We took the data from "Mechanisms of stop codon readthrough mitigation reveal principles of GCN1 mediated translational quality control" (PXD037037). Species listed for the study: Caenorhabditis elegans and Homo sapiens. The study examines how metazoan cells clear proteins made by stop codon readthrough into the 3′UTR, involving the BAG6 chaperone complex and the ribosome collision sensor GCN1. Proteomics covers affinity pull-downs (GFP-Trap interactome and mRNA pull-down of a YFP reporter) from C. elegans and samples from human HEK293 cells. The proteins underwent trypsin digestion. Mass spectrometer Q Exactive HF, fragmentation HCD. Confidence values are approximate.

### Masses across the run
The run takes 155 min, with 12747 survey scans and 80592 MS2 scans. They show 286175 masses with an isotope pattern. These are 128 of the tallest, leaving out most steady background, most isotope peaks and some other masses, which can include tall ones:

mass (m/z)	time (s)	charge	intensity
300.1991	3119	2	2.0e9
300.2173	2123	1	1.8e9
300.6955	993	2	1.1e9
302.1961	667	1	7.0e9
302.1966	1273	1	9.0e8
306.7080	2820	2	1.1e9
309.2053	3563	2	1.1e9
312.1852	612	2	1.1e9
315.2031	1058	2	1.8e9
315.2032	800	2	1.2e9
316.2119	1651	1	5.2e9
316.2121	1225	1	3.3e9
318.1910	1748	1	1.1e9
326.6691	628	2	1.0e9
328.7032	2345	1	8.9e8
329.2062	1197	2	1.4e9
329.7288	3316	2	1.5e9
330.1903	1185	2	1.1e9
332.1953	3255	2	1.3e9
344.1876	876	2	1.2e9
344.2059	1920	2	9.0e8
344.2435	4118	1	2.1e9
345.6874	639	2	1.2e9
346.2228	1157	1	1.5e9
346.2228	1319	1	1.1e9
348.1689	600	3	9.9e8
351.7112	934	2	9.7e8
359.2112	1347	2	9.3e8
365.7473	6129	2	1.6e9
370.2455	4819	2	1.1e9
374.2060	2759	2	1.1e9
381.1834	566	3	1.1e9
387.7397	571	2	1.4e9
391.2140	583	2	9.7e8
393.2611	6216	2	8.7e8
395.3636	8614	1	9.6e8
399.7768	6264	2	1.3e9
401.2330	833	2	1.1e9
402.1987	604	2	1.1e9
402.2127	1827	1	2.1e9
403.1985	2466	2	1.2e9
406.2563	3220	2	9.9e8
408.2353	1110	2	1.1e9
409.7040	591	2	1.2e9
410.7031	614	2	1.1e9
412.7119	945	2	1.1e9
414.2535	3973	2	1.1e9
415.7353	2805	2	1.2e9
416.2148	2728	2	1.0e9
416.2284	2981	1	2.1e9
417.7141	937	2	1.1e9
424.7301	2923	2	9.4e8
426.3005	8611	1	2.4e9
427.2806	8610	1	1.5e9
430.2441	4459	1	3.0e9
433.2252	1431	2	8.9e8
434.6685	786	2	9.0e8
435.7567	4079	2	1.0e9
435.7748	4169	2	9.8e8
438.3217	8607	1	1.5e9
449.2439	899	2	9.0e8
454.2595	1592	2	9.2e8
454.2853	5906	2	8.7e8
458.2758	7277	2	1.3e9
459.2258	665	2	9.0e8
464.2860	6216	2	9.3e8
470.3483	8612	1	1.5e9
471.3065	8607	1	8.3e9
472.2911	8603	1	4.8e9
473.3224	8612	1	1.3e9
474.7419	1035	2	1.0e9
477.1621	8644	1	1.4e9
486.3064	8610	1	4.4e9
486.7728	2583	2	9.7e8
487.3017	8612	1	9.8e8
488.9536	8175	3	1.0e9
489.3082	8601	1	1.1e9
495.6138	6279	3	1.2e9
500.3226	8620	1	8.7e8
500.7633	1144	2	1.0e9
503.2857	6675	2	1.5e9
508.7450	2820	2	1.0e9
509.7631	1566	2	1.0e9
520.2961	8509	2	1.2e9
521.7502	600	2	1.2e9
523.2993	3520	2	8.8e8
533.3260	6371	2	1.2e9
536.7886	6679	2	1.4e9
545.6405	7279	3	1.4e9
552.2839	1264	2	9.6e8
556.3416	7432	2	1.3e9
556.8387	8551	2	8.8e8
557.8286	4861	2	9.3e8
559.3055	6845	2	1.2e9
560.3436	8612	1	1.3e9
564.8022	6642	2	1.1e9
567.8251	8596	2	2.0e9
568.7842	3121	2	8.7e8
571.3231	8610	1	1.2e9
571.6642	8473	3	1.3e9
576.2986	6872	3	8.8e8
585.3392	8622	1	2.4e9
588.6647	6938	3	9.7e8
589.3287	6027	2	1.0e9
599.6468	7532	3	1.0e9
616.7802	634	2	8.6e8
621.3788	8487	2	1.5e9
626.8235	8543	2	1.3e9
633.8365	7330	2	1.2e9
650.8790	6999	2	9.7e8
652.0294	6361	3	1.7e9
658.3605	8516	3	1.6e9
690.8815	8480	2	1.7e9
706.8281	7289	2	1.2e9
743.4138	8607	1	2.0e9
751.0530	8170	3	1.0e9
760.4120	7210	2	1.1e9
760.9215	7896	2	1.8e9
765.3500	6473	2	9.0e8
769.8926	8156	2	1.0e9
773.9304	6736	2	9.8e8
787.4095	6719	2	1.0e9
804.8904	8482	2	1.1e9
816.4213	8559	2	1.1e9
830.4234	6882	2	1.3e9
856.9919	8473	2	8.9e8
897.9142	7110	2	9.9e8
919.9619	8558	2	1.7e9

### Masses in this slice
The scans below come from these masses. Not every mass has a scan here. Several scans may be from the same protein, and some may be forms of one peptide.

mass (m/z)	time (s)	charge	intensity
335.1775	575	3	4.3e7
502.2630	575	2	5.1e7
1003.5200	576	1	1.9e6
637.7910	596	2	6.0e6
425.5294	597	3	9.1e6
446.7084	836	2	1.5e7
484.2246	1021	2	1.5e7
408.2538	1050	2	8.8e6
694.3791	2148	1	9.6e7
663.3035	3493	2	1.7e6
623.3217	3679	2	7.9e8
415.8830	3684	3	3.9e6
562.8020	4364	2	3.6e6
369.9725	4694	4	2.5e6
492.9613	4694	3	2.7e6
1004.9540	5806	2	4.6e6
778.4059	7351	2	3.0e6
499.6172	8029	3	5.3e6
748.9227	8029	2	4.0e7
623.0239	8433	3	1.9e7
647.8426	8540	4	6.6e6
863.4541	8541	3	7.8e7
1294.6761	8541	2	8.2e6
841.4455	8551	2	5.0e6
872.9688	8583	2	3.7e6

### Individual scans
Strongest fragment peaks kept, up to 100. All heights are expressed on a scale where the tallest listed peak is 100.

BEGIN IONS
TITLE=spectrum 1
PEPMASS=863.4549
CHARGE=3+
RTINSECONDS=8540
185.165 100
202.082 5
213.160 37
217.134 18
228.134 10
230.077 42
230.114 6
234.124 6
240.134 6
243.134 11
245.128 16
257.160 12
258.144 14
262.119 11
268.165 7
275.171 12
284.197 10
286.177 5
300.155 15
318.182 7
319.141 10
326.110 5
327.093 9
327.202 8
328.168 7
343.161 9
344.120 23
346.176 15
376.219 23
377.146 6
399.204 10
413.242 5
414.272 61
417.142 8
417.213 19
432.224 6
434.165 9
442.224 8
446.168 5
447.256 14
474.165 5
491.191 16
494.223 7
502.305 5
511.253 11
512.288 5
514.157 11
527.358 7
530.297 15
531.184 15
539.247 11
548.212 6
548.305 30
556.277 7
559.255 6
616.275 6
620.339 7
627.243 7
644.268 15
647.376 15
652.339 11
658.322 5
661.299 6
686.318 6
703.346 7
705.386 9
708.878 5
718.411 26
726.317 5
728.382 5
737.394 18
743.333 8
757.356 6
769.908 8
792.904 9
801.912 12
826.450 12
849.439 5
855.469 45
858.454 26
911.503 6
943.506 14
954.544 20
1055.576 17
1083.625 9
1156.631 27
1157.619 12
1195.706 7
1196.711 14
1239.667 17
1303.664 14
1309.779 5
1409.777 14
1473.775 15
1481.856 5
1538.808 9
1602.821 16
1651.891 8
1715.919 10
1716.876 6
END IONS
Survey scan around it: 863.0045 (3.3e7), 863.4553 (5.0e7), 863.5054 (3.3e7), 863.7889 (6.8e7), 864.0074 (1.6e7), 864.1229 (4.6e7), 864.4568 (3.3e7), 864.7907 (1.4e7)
ID: VINDNFGIIEGLM(+15.99)TTVHAVTATQK
How sure: 99%
From: Glyceraldehyde-3-phosphate dehydrogenase 4 (gpd-4, P17331) (or a close relative)
Explained peaks:
185.165	a2
202.082	ND-CO internal
213.160	b2
228.134	IN internal
230.077	ND internal
230.114	TQ internal
234.124	NF-CO internal
243.134	IE internal
257.160	y2-H2O
258.144	y2-NH3
262.119	NF internal
275.171	y2
284.197	GII internal
300.155	IEG internal
318.182	FGI internal
319.141	NFG internal
327.202	b3
343.161	IND internal
344.120	NDN internal
376.219	y3
377.146	DNF internal
413.242	GIIE internal
432.224	NFGI internal
434.165	DNFG internal
442.224	b4
447.256	y4
491.191	NDNF internal
530.297	y5-H2O
539.247	b5-NH3
548.305	y5
556.277	b5
620.339	y12-CH4SO²⁺
647.376	y6
652.339	y12²⁺
686.318	b6-NH3
703.346	b6
708.878	y13²⁺
718.411	y7
728.382	y14-H2O²⁺
737.394	y14²⁺
743.333	b7-NH3
769.908	y15-CH4SO²⁺
792.904	y15-H2O²⁺
801.912	y15²⁺
826.450	y16-CH4SO²⁺
849.439	y16-H2O²⁺
855.469	y8
858.454	y16²⁺
911.503	y18-CH4SO²⁺
943.506	y18²⁺
954.544	y9
1055.576	y10
1156.631	y11
1239.667	y12-CH4SO
1303.664	y12
1409.777	y14-CH4SO
1473.775	y14
1602.821	y15
1715.919	y16

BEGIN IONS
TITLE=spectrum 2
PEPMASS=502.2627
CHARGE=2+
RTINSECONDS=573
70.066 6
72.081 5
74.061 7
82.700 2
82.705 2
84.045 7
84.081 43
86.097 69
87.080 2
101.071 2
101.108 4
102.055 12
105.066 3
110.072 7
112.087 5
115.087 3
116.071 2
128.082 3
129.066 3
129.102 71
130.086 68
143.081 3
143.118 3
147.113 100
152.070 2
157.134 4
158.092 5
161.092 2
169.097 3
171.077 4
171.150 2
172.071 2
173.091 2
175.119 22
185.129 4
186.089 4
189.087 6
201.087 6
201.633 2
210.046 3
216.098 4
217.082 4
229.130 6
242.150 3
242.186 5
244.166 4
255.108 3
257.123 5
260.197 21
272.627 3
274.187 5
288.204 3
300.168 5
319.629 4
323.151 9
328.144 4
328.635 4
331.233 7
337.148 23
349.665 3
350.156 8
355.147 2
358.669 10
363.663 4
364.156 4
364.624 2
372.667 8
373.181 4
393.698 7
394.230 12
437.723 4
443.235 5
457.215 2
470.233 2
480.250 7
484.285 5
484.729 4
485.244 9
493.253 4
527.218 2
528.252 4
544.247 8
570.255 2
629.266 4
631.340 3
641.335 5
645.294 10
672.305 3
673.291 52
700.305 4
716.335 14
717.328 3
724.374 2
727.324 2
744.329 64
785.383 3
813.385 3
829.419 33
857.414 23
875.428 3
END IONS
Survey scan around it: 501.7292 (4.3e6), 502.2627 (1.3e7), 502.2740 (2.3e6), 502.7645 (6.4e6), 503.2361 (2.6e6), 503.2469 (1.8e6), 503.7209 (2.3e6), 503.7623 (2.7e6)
ID: TN(+0.98)RGNEALK
How sure: 98%
From: Large ribosomal subunit protein uL13 (rpl-13A, Q27389)
Explained peaks:
74.061	a1
84.045	imm E-H2O
84.081	imm K-NH3
86.097	imm L/I
101.108	imm K
102.055	imm E
112.087	imm R-NH3
129.102	y1-H2O
130.086	y1-NH3
147.113	y1
157.134	AL-CO internal
172.071	GN internal
173.091	EA-CO internal
185.129	AL internal
189.087	a2
201.087	EA internal
217.082	b2
242.186	y2-H2O
260.197	y2
272.627	b5²⁺
328.144	b6-H2O²⁺
328.635	b6-NH3²⁺
331.233	y3
337.148	b6²⁺
363.663	b7-H2O²⁺
364.156	b7-NH3²⁺
372.667	b7²⁺
373.181	b3
457.215	RGNE internal
493.253	parent-H2O²⁺
527.218	b5-NH3
544.247	b5
631.340	y6
645.294	a6
673.291	b6
716.335	a7
744.329	b7
829.419	a8
857.414	b8

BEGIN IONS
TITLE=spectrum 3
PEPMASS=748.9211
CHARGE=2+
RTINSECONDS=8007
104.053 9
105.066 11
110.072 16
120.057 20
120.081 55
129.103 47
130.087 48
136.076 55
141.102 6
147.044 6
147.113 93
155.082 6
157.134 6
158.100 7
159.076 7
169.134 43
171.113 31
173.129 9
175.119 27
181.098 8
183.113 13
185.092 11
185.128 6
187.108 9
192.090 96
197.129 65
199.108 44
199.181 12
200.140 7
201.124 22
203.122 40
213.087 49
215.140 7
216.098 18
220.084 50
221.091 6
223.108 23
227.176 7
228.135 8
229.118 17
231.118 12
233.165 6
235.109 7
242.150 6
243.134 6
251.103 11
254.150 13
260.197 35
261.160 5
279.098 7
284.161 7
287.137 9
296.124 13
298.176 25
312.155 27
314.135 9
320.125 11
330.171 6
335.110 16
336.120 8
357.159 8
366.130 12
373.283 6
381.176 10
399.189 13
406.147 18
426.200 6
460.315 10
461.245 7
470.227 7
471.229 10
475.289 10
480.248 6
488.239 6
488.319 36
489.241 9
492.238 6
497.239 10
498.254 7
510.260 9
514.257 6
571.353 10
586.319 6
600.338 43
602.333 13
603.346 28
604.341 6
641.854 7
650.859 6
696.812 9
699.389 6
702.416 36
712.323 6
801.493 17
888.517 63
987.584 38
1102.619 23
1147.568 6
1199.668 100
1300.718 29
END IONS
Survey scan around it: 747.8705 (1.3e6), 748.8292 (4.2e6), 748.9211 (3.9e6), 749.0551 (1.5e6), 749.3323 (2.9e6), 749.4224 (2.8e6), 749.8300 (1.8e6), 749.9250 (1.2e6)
ID: VPTPDVSVVDLTVR
How sure: 99%
From: Glyceraldehyde-3-phosphate dehydrogenase 4 (gpd-4, P17331) (or a close relative)
Explained peaks:
169.134	a2
175.119	y1
197.129	b2
296.124	TPD-H2O internal
298.176	b3
312.155	PDV internal
314.135	TPD internal
399.189	PDVS internal
488.319	y4
492.238	b5-H2O
498.254	PDVSV internal
510.260	b5
586.319	y5-NH3
600.338	y11²⁺
603.346	y5
641.854	y12-H2O²⁺
650.859	y12²⁺
699.389	y13²⁺
702.416	y6
801.493	y7
888.517	y8
987.584	y9
1102.619	y10
1199.668	y11
1300.718	y12

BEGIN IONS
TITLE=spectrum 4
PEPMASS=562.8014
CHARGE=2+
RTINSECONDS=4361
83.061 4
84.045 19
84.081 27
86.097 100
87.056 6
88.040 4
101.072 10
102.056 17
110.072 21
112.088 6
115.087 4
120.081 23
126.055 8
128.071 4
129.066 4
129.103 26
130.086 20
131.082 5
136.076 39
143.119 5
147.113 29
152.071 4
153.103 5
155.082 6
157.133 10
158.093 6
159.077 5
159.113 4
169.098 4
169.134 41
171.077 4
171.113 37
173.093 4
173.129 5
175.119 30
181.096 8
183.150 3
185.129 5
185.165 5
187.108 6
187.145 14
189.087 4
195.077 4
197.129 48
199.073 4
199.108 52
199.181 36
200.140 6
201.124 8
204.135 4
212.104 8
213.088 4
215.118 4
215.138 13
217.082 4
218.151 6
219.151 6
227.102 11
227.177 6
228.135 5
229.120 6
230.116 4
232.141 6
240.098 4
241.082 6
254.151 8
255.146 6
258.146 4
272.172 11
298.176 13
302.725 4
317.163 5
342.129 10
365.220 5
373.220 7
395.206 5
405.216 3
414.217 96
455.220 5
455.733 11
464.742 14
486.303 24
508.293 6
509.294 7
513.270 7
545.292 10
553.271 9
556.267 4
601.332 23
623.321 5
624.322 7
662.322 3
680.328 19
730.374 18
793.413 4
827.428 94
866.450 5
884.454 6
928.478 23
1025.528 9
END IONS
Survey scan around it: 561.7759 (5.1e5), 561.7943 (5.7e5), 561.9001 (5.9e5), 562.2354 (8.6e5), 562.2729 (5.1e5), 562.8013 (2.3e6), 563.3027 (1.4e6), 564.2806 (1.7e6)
ID: VPTPEDITPR
How sure: 99%
From: NADH dehydrogenase [ubiquinone] 1 alpha subcomplex assembly factor 3 (nuaf-3, Q93931)
Explained peaks:
84.045	imm E-H2O
86.097	imm L/I
88.040	imm D
102.056	imm E
112.088	imm R-NH3
158.093	y1-NH3
169.134	a2
171.113	PT-CO internal
175.119	y1
181.096	PT-H2O internal
187.145	IT-CO internal
197.129	b2
199.108	PT internal
201.124	DI-CO internal
215.138	IT internal
227.102	PE internal
229.120	DI internal
255.146	y2-NH3
272.172	y2
298.176	b3
342.129	PED internal
373.220	y3
405.216	y7-H2O²⁺
414.217	y7²⁺
455.733	y8-H2O²⁺
464.742	y8²⁺
486.303	y4
513.270	y9²⁺
601.332	y5
730.374	y6
827.428	y7
928.478	y8
1025.528	y9

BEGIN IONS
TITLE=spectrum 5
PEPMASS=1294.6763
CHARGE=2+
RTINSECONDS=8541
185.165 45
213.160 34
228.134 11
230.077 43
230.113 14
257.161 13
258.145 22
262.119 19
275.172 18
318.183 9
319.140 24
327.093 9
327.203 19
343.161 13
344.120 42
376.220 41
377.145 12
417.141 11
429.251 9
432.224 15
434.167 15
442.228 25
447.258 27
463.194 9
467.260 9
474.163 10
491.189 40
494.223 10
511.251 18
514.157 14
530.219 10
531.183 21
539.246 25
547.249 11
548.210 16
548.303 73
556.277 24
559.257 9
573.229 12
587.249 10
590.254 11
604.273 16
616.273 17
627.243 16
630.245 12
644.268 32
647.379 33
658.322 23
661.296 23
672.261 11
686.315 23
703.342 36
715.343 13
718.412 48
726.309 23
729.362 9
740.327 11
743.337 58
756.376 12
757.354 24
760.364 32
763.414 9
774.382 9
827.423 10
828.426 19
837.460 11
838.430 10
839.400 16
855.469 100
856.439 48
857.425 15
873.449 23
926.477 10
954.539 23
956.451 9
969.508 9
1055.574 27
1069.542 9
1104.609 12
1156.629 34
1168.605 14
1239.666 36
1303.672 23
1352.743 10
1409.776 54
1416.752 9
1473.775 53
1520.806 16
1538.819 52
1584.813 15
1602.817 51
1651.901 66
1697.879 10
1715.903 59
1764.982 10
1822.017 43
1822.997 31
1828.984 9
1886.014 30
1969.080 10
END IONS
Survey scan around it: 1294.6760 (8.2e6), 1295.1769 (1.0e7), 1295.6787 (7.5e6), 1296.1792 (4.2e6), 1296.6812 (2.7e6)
The same neutral mass as scan 1, in a different charge state and at about the same time. Recurring here: that scan's y7, y8, y9, y11, y12, y14, y15 and y16.
ID: VINDNFGIIEGLM(+15.99)TTVHAVTATQK
How sure: 99%
From: Glyceraldehyde-3-phosphate dehydrogenase 4 (gpd-4, P17331) (or a close relative)
Explained peaks:
185.165	a2
213.160	b2
228.134	IN internal
230.077	ND internal
230.113	TQ internal
257.161	y2-H2O
258.145	y2-NH3
262.119	NF internal
275.172	y2
318.183	FGI internal
319.140	NFG internal
327.203	b3
343.161	IND internal
344.120	NDN internal
376.220	y3
377.145	DNF internal
429.251	y4-H2O
432.224	NFGI internal
434.167	DNFG internal
442.228	b4
447.258	y4
491.189	NDNF internal
539.246	b5-NH3
548.303	y5
556.277	b5
647.379	y6
686.315	b6-NH3
703.342	b6
718.412	y7
743.337	b7-NH3
760.364	b7
837.460	y8-H2O
855.469	y8
873.449	b8
954.539	y9
969.508	b9-NH3
1156.629	y11
1239.666	y12-CH4SO
1303.672	y12
1409.776	y14-CH4SO
1416.752	y13
1473.775	y14
1538.819	y15-CH4SO
1584.813	y15-H2O
1602.817	y15
1651.901	y16-CH4SO
1697.879	y16-H2O
1715.903	y16
1764.982	y17-CH4SO
1822.017	y18-CH4SO
1828.984	y17
1886.014	y18
1969.080	y19-CH4SO

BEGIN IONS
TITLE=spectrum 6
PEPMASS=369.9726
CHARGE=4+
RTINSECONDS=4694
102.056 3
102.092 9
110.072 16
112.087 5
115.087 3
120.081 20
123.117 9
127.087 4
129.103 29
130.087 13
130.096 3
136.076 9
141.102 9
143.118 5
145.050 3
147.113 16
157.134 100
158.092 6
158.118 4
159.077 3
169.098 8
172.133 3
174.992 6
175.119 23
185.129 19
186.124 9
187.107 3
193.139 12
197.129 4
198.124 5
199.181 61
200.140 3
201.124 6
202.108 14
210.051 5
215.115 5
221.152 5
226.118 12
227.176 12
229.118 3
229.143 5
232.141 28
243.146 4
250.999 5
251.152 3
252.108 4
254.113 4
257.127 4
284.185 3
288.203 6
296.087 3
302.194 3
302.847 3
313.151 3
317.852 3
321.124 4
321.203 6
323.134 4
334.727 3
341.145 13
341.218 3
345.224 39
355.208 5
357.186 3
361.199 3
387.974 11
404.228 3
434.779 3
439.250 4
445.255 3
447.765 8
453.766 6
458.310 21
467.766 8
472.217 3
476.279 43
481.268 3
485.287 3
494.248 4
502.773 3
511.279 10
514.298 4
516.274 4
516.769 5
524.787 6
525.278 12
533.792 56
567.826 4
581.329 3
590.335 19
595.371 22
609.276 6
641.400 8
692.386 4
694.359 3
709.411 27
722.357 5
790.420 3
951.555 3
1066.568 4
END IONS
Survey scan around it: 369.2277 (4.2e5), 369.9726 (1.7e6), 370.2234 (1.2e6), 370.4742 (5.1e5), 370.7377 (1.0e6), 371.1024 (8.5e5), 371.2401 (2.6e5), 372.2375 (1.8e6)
ID: AIIIDGK(+57.02)NHLLGR
How sure: 90%
From: Large ribosomal subunit protein uL13 (rpl-13A, Q27389)
Explained peaks:
110.072	imm H
112.087	imm R-NH3
157.134	a2
158.092	y1-NH3
175.119	y1
185.129	b2
199.181	II-CO internal
201.124	ID-CO internal
215.115	y2-NH3
227.176	II internal
229.118	ID internal
232.141	y2
243.146	GK(+57.02) internal
251.152	HL internal
252.108	NH internal
317.852	y8³⁺
345.224	y3
355.208	y6²⁺
357.186	GK(+57.02)N internal
439.250	y7-NH3²⁺
447.765	y7²⁺
458.310	y4
467.766	y8-NH3²⁺
472.217	DGK(+57.02)N internal
476.279	y8²⁺
494.248	GK(+57.02)NH internal
524.787	y9-H2O²⁺
525.278	y9-NH3²⁺
533.792	y9²⁺
581.329	y10-H2O²⁺
590.335	y10²⁺
595.371	y5
692.386	y6-NH3
709.411	y6
951.555	y8
1066.568	y9

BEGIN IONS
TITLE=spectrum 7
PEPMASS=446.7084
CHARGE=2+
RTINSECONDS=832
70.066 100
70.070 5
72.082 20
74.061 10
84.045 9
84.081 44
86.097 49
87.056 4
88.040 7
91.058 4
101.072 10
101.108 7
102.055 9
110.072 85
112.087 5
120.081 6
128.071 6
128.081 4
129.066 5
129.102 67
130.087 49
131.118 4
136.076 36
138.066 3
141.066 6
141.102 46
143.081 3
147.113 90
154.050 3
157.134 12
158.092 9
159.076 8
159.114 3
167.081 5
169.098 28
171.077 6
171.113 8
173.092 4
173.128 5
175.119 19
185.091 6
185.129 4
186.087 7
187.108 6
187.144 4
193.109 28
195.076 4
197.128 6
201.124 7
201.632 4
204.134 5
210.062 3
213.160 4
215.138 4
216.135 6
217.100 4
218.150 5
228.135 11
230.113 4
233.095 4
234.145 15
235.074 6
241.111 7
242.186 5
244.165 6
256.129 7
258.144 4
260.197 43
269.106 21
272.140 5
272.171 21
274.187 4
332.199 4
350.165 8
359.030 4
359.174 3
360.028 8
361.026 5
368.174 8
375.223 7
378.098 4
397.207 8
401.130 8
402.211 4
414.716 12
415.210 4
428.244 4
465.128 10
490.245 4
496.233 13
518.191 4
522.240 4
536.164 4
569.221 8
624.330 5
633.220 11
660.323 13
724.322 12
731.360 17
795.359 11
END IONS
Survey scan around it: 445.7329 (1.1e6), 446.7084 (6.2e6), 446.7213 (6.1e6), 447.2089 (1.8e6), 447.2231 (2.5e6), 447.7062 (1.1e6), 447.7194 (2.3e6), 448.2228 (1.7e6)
ID: PASM(+15.99)DDIK
How sure: 99%
From: Glyceraldehyde-3-phosphate dehydrogenase 4 (gpd-4, P17331) (or a close relative)
Explained peaks:
70.066	imm P
84.081	imm K-NH3
86.097	imm L/I
88.040	imm D
101.108	imm K
129.102	y1-H2O
130.087	y1-NH3
141.102	a2
147.113	y1
169.098	b2
228.135	a3
242.186	y2-H2O
256.129	b3
260.197	y2
375.223	y3
378.098	M(+15.99)DD internal
465.128	SM(+15.99)DD internal
490.245	y4
518.191	b5
569.221	b6-CH4SO
633.220	b6
660.323	y6-CH4SO
724.322	y6
731.360	y7-CH4SO
795.359	y7

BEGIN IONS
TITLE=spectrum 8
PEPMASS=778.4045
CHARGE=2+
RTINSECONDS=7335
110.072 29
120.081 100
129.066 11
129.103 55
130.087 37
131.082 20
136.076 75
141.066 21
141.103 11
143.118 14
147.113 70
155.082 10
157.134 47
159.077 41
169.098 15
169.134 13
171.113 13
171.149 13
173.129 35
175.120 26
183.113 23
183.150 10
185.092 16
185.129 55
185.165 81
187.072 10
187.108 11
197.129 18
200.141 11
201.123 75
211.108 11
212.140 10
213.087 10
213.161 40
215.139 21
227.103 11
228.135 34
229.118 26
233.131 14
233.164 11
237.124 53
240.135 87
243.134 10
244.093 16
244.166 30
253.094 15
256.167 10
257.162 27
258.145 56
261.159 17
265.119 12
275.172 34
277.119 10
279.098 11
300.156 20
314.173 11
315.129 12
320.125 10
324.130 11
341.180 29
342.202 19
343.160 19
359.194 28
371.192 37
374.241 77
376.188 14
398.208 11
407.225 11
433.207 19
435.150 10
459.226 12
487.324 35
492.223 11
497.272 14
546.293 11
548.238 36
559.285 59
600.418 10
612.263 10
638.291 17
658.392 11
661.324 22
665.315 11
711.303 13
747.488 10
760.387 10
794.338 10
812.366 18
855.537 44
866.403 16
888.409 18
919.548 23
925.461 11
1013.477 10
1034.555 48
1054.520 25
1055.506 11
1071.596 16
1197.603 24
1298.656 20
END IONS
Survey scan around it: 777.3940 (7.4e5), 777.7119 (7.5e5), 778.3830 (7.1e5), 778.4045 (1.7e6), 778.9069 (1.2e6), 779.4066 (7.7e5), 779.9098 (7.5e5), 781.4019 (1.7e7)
ID: GTVTYDGDFLIVQK
How sure: 99%
From: Glyceraldehyde-3-phosphate dehydrogenase 4 (gpd-4, P17331) (or a close relative)
Explained peaks:
120.081	imm F
129.103	y1-H2O
130.087	y1-NH3
131.082	a2
136.076	imm Y
141.066	b2-H2O
147.113	y1
159.077	b2
240.135	b3-H2O
257.162	y2-H2O
258.145	b3
275.172	y2
320.125	GDF internal
341.180	b4-H2O
359.194	b4
374.241	y3
376.188	DFL internal
433.207	GDFL internal
435.150	DGDF internal
487.324	y4
600.418	y5
747.488	y6
1034.555	y9
1197.603	y10
1298.656	y11

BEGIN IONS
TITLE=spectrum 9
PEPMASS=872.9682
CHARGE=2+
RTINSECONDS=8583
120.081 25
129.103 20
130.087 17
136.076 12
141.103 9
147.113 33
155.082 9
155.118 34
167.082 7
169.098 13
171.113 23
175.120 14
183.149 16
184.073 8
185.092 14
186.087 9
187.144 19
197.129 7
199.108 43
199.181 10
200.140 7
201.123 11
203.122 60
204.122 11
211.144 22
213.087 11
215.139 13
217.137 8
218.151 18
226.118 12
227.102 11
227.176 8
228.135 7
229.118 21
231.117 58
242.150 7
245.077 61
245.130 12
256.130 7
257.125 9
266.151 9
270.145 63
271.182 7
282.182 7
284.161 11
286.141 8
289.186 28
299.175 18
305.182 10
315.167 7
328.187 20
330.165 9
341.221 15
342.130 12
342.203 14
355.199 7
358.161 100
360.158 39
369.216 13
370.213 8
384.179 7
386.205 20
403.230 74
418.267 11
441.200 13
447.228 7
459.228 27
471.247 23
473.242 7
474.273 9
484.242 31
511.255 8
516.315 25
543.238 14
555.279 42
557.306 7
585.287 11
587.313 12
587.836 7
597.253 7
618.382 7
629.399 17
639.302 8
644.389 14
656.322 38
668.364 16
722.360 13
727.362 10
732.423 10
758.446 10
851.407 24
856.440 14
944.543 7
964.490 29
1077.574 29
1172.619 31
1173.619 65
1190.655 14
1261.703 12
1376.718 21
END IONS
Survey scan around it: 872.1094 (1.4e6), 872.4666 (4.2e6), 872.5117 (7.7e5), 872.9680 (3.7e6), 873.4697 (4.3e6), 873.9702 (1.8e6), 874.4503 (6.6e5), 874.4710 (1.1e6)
ID: (+26.02)-TAAVDALLIEQFNTGR
How sure: 90%
From: Small ribosomal subunit protein eS8 (rps-8, P48156)
Explained peaks:
120.081	imm F
171.113	a2
175.120	y1
199.108	b2
242.150	a3
270.145	b3
286.141	AVD internal
341.221	a4
369.216	b4
447.228	y4
484.242	b5
555.279	b6
587.313	y10-NH3²⁺
668.364	b7
722.360	y6
851.407	y7
964.490	y8
1077.574	y9
1173.619	y10-NH3
1190.655	y10
1261.703	y11
1376.718	y12

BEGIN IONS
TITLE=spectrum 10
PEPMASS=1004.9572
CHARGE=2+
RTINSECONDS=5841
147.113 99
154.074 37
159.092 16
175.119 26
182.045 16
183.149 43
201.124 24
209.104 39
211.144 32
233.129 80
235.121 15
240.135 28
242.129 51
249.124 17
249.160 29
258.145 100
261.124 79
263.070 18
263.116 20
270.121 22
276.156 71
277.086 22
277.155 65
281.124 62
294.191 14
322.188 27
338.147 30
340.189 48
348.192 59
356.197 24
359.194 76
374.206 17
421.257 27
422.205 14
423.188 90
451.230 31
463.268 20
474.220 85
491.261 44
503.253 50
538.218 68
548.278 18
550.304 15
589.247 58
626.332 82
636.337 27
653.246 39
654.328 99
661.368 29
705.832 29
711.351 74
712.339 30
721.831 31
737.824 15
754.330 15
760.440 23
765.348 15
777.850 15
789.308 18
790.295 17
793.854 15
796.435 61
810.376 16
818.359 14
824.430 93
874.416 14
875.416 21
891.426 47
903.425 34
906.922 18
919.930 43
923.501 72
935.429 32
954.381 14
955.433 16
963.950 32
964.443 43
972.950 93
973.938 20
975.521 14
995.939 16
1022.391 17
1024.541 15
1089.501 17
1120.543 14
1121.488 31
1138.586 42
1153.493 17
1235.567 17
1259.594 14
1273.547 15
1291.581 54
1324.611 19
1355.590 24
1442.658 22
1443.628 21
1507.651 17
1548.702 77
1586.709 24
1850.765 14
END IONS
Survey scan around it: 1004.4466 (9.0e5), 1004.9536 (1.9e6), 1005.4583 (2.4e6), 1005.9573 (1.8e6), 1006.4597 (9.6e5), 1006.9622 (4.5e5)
ID: none found

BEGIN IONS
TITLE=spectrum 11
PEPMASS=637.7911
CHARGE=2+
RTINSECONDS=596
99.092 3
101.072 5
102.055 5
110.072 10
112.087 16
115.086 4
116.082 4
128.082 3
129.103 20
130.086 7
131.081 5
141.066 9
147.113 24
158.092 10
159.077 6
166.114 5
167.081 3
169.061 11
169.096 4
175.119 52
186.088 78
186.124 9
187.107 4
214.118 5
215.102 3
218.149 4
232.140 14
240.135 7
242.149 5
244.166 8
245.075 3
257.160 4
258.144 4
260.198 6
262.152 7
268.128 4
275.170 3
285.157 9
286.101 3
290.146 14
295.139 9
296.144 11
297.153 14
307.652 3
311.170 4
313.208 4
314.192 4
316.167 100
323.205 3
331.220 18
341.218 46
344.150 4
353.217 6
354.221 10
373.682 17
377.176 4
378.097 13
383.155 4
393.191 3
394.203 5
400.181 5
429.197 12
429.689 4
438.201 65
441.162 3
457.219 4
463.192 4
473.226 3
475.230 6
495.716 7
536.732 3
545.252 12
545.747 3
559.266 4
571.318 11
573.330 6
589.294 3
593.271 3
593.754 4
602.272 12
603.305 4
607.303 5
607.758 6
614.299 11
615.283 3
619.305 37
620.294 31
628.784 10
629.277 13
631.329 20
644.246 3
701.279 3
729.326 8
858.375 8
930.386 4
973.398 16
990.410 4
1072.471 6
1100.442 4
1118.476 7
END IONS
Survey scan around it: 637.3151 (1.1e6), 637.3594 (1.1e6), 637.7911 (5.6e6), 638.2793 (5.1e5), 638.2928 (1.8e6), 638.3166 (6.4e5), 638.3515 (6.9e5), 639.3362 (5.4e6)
ID: ANVDEDGNERR
How sure: 99%
From: Protein patched homolog 1 (ptc-1, Q09614)
Explained peaks:
102.055	imm E
112.087	imm R-NH3
158.092	a2
169.061	b2-NH3
175.119	y1
186.088	b2
186.124	NV-CO internal
187.107	VD-CO internal
214.118	NV internal
215.102	VD internal
245.075	DE internal
257.160	a3
268.128	b3-NH3
285.157	b3
307.652	y5-NH3²⁺
313.208	y2-H2O
314.192	y2-NH3
316.167	y5²⁺
331.220	y2
373.682	y6²⁺
383.155	b4-NH3
400.181	b4
429.197	y7-H2O²⁺
429.689	y7-NH3²⁺
438.201	y7²⁺
457.219	GNER internal
495.716	y8²⁺
536.732	y9-NH3²⁺
545.252	y9²⁺
593.271	y10-H2O²⁺
593.754	y10-NH3²⁺
602.272	y10²⁺
614.299	y5-NH3
628.784	parent-H2O²⁺
629.277	parent-NH3²⁺
631.329	y5
644.246	b6
701.279	b7
729.326	y6-NH3
858.375	y7-NH3
973.398	y8-NH3
1072.471	y9-NH3

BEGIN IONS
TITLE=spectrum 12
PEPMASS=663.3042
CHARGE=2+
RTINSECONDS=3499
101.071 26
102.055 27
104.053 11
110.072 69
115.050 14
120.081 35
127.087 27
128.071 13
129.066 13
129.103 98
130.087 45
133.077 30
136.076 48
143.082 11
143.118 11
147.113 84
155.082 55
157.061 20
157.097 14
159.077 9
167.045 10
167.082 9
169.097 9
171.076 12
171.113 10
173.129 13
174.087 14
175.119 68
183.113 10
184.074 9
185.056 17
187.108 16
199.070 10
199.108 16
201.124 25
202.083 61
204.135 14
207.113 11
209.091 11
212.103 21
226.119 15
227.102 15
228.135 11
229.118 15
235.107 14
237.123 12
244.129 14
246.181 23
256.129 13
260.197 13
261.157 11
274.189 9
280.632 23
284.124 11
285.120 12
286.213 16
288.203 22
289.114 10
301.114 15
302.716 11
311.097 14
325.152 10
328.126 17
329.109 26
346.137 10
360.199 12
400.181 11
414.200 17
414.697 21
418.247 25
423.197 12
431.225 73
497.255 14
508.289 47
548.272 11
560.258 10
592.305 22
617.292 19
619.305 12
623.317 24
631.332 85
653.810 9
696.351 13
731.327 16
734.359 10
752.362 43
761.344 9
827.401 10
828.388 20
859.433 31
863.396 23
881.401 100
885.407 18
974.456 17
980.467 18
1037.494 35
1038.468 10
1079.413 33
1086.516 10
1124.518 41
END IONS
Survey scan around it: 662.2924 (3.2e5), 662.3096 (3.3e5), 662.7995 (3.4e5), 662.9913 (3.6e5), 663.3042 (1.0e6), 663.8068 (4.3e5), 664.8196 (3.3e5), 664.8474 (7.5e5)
ID: SNSGVEEDSFVR
How sure: 99%
From: DUF389 domain membrane protein (CELE_K06A5.2, O44551)
Explained peaks:
102.055	imm E
120.081	imm F
174.087	a2
175.119	y1
184.074	b2-H2O
185.056	b2-NH3
202.083	b2
226.119	SGV-H2O internal
244.129	SGV internal
274.189	y2
289.114	b3
328.126	b4-H2O
329.109	b4-NH3
346.137	b4
508.289	y4
623.317	y5
752.362	y6
863.396	y7-H2O
881.401	y7
980.467	y8
1037.494	y9
1124.518	y10

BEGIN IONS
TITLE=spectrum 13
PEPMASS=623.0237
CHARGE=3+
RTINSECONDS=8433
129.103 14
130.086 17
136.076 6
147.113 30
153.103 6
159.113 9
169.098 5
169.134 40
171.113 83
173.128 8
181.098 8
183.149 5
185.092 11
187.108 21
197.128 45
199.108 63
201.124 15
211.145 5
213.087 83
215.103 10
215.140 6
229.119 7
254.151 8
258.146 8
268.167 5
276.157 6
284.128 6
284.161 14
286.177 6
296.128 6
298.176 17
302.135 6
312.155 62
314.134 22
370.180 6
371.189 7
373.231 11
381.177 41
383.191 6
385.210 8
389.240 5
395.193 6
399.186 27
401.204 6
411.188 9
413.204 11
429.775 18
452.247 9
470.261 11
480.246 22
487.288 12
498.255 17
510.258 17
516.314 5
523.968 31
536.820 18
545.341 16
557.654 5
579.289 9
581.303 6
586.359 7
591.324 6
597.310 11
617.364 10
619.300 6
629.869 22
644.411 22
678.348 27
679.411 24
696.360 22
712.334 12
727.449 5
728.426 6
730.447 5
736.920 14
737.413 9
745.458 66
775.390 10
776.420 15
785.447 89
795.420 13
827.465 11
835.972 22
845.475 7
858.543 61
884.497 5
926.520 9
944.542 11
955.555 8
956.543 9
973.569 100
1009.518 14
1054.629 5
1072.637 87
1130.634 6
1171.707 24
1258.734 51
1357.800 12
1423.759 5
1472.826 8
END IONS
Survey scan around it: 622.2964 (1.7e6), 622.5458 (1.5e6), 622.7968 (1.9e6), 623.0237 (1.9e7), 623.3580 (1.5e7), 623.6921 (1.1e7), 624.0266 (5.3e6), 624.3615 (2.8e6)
Compared with scan 3, this peptide measures about 370.22 Da heavier. The peaks in common include that scan's b2, b3 and b5. Shifted by that mass: that scan's y1 to 545.341 (y4 here), y4 to 858.543 (y7 here), y5 to 973.569 (y8 here), y6 to 1072.637 (y9 here), y7 to 1171.707 (y10 here).
ID: VPTPDVSVVDLTVRLEK
How sure: 99%
From: Glyceraldehyde-3-phosphate dehydrogenase 4 (gpd-4, P17331) (or a close relative)
Explained peaks:
129.103	y1-H2O
130.086	y1-NH3
147.113	y1
159.113	VS-CO internal
169.098	VS-H2O internal
169.134	a2
171.113	PT-CO internal
173.128	TV-CO internal
181.098	PT-H2O internal
185.092	PD-CO internal
187.108	VS internal
197.128	b2
199.108	PT internal
201.124	TV internal
213.087	PD internal
215.103	DV internal
215.140	LT internal
229.119	DL internal
258.146	y2-H2O
268.167	VSV-H2O internal
276.157	y2
286.177	VSV internal
298.176	b3
302.135	DVS internal
312.155	PDV internal
314.134	TPD internal
373.231	y6²⁺
389.240	y3
399.186	PDVS internal
401.204	DVSV internal
411.188	PTPD internal
413.204	TPDV internal
429.775	y7²⁺
487.288	y8²⁺
498.255	PDVSV internal
510.258	b5
523.968	y14³⁺
536.820	y9²⁺
545.341	y4
586.359	y10²⁺
629.869	y11²⁺
644.411	y5
678.348	b7-H2O
679.411	y12²⁺
696.360	b7
727.449	y6-H2O
728.426	y6-NH3
736.920	y13²⁺
745.458	y6
785.447	y14²⁺
795.420	b8
827.465	y15-NH3²⁺
835.972	y15²⁺
858.543	y7
884.497	y16²⁺
955.555	y8-H2O
956.543	y8-NH3
973.569	y8
1009.518	b10
1054.629	y9-H2O
1072.637	y9
1171.707	y10
1258.734	y11
1357.800	y12
1472.826	y13

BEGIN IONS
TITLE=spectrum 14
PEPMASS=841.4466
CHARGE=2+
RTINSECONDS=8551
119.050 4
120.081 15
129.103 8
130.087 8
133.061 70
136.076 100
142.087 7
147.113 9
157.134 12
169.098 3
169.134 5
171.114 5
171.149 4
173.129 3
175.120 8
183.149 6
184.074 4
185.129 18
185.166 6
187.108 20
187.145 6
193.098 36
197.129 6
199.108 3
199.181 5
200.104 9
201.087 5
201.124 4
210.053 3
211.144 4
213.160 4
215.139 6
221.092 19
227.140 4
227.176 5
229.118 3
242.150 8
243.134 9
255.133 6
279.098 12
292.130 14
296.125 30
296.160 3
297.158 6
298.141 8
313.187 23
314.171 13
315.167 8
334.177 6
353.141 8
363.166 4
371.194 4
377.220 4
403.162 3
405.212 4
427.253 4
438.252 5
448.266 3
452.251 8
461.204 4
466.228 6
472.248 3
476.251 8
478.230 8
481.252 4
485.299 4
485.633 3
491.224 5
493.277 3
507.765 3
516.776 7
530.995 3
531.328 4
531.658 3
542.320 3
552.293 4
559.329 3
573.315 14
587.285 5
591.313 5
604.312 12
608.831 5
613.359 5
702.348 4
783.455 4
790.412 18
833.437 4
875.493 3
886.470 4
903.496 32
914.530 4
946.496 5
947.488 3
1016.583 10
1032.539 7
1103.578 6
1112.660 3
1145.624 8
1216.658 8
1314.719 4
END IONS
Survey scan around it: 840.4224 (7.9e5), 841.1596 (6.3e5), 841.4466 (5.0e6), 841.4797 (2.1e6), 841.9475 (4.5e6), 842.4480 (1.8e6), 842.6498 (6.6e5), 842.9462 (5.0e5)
ID: IAQYQK(+58.01)IIEALGYN
How sure: 75%
From: Large ribosomal subunit protein uL13 (rpl-13A, Q27389), if the peptide is right
Explained peaks:
133.061	y1
136.076	imm Y
157.134	a2
171.114	LG internal
185.129	b2
193.098	GY-CO internal
199.181	II-CO internal
200.104	AQ internal
201.087	EA internal
215.139	IE-CO internal
221.092	GY internal
227.176	II internal
242.150	ALG internal
243.134	IE internal
279.098	y2-NH3
292.130	QY internal
296.125	y2
296.160	b3-NH3
313.187	b3
314.171	IEA internal
315.167	QK(+58.01) internal
334.177	LGY internal
363.166	AQY internal
371.194	EALG internal
405.212	ALGY internal
427.253	IIEA internal
452.251	b7²⁺
466.228	y4
476.251	b4
478.230	YQK(+58.01) internal
491.224	AQYQ internal
542.320	K(+58.01)IIE internal
573.315	b9²⁺
587.285	b5-NH3
591.313	YQK(+58.01)I internal
604.312	b5
608.831	b10²⁺
790.412	b6
886.470	b7-NH3
903.496	b7
1016.583	b8
1145.624	b9
1216.658	b10

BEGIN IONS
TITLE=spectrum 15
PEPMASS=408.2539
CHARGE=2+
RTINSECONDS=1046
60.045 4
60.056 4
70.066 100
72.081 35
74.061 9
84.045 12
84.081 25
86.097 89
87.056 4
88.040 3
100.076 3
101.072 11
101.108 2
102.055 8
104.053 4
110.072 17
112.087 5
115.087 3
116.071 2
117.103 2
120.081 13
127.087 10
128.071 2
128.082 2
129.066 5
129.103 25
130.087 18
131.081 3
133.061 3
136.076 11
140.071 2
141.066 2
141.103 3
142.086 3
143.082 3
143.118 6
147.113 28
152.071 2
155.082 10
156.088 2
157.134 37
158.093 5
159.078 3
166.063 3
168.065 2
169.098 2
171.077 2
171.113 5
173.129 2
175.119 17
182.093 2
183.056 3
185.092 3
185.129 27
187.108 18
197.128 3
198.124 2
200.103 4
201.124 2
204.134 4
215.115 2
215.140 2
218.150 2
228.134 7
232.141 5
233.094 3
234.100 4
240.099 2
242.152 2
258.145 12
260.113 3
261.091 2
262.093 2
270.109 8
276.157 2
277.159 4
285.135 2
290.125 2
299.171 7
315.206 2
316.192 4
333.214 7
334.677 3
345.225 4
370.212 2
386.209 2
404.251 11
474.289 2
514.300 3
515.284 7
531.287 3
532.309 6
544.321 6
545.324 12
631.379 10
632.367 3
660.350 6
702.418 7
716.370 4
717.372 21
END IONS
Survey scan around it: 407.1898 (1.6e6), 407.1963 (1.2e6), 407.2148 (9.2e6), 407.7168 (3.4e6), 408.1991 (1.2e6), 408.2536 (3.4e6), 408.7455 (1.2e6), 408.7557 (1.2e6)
ID: LAVQAK(+58.01)K
How sure: 75%
From: Large ribosomal subunit protein uL13 (rpl-13A, Q27389), if the peptide is right
Explained peaks:
72.081	imm V
84.045	imm Q-NH3
84.081	imm K-NH3
86.097	imm L/I
101.072	imm Q
101.108	imm K
129.103	y1-H2O
130.087	y1-NH3
147.113	y1
157.134	a2
185.129	b2
258.145	y4-NH3²⁺
299.171	AVQ internal
315.206	y2-H2O
316.192	y5²⁺
333.214	y2
370.212	AVQA internal
404.251	y3
514.300	y4-H2O
515.284	y4-NH3
532.309	y4
631.379	y5
702.418	y6

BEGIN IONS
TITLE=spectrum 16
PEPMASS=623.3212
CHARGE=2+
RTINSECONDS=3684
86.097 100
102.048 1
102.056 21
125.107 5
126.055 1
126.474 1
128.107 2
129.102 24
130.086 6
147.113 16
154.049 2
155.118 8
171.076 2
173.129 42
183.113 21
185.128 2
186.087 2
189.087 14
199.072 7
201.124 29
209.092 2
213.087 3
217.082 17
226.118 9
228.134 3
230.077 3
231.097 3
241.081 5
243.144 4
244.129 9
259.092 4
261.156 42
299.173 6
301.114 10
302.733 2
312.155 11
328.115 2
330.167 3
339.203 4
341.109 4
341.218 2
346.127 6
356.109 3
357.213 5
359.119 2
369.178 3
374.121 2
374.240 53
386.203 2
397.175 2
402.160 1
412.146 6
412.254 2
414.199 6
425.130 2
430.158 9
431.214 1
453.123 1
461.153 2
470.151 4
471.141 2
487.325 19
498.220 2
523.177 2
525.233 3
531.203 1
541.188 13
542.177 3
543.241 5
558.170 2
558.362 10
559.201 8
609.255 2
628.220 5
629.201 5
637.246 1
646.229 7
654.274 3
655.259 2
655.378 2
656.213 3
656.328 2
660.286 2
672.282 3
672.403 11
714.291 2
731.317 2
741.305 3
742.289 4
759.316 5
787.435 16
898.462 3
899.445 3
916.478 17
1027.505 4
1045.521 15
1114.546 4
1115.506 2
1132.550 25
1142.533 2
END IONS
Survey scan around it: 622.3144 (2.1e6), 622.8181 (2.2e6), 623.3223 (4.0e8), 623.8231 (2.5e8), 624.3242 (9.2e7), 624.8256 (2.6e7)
ID: LSEEDNAILNK
How sure: 99%
From: Small ribosomal subunit protein eS8 (rps-8, P48156)
Explained peaks:
86.097	imm L/I
102.056	imm E
129.102	y1-H2O
130.086	y1-NH3
147.113	y1
173.129	a2
183.113	b2-H2O
185.128	AI internal
186.087	NA internal
189.087	SE-CO internal
199.072	SE-H2O internal
201.124	b2
217.082	SE internal
228.134	LN internal
230.077	DN internal
231.097	EE-CO internal
241.081	EE-H2O internal
243.144	y2-H2O
244.129	y2-NH3
259.092	EE internal
261.156	y2
299.173	NAI internal
301.114	DNA internal
312.155	b3-H2O
328.115	SEE-H2O internal
330.167	b3
341.109	EDN-H2O internal
341.218	ILN internal
346.127	SEE internal
356.109	EED-H2O internal
357.213	y3-NH3
359.119	EDN internal
374.121	EED internal
374.240	y3
412.254	NAIL internal
414.199	DNAI internal
430.158	EDNA internal
461.153	SEED internal
487.325	y4
558.362	y5
655.378	y6-NH3
672.403	y6
731.317	a7
741.305	b7-H2O
742.289	b7-NH3
759.316	b7
787.435	y7
898.462	y8-H2O
899.445	y8-NH3
916.478	y8
1027.505	y9-H2O
1045.521	y9
1114.546	y10-H2O
1132.550	y10

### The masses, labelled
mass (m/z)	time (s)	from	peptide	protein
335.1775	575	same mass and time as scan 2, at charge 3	TN(+0.98)RGNEALK	rpl-13A
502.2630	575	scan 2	TN(+0.98)RGNEALK	rpl-13A
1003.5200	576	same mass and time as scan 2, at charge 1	TN(+0.98)RGNEALK	rpl-13A
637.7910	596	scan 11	ANVDEDGNERR	ptc-1
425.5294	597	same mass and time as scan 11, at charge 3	ANVDEDGNERR	ptc-1
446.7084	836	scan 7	PASM(+15.99)DDIK	gpd-4 (or a close relative)
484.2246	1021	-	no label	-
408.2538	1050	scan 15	LAVQAK(+58.01)K (uncertain)	rpl-13A, if the peptide is right
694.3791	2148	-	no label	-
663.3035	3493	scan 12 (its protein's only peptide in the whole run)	SNSGVEEDSFVR	DUF389 domain membrane protein (O44551) (rests on one peptide)
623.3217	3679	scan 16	LSEEDNAILNK	rps-8
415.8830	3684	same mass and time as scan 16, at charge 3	LSEEDNAILNK	rps-8
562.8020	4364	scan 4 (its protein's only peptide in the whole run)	VPTPEDITPR	nuaf-3 (rests on one peptide)
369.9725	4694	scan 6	AIIIDGK(+57.02)NHLLGR	rpl-13A
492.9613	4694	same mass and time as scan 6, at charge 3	AIIIDGK(+57.02)NHLLGR	rpl-13A
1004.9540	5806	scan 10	no label	-
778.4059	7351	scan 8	GTVTYDGDFLIVQK	gpd-4 (or a close relative)
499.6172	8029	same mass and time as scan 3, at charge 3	VPTPDVSVVDLTVR	gpd-4 (or a close relative)
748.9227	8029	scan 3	VPTPDVSVVDLTVR	gpd-4 (or a close relative)
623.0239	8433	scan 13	VPTPDVSVVDLTVRLEK	gpd-4 (or a close relative)
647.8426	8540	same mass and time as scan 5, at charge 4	VINDNFGIIEGLM(+15.99)TTVHAVTATQK	gpd-4 (or a close relative)
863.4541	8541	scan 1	VINDNFGIIEGLM(+15.99)TTVHAVTATQK	gpd-4 (or a close relative)
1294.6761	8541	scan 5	VINDNFGIIEGLM(+15.99)TTVHAVTATQK	gpd-4 (or a close relative)
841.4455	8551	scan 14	IAQYQK(+58.01)IIEALGYN (uncertain)	rpl-13A, if the peptide is right
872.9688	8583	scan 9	(+26.02)-TAAVDALLIEQFNTGR	rps-8

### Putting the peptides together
- Scans 1, 3, 5, 7, 8 and 13: 5 peptides of Glyceraldehyde-3-phosphate dehydrogenase 4 (gpd-4, P17331). These scans cover residues 58-71, 169-192 and 241-265 of its 341 residues. Each could also come from a close relative.
- Scans 2 and 6: 2 peptides of Large ribosomal subunit protein uL13 (rpl-13A, Q27389). These scans cover residues 7-19 and 93-101 of its 202 residues. Scans 14 and 15 may belong here too.
- Scans 9 and 16: 2 peptides of Small ribosomal subunit protein eS8 (rps-8, P48156). These scans cover residues 129-139 and 155-170 of its 208 residues.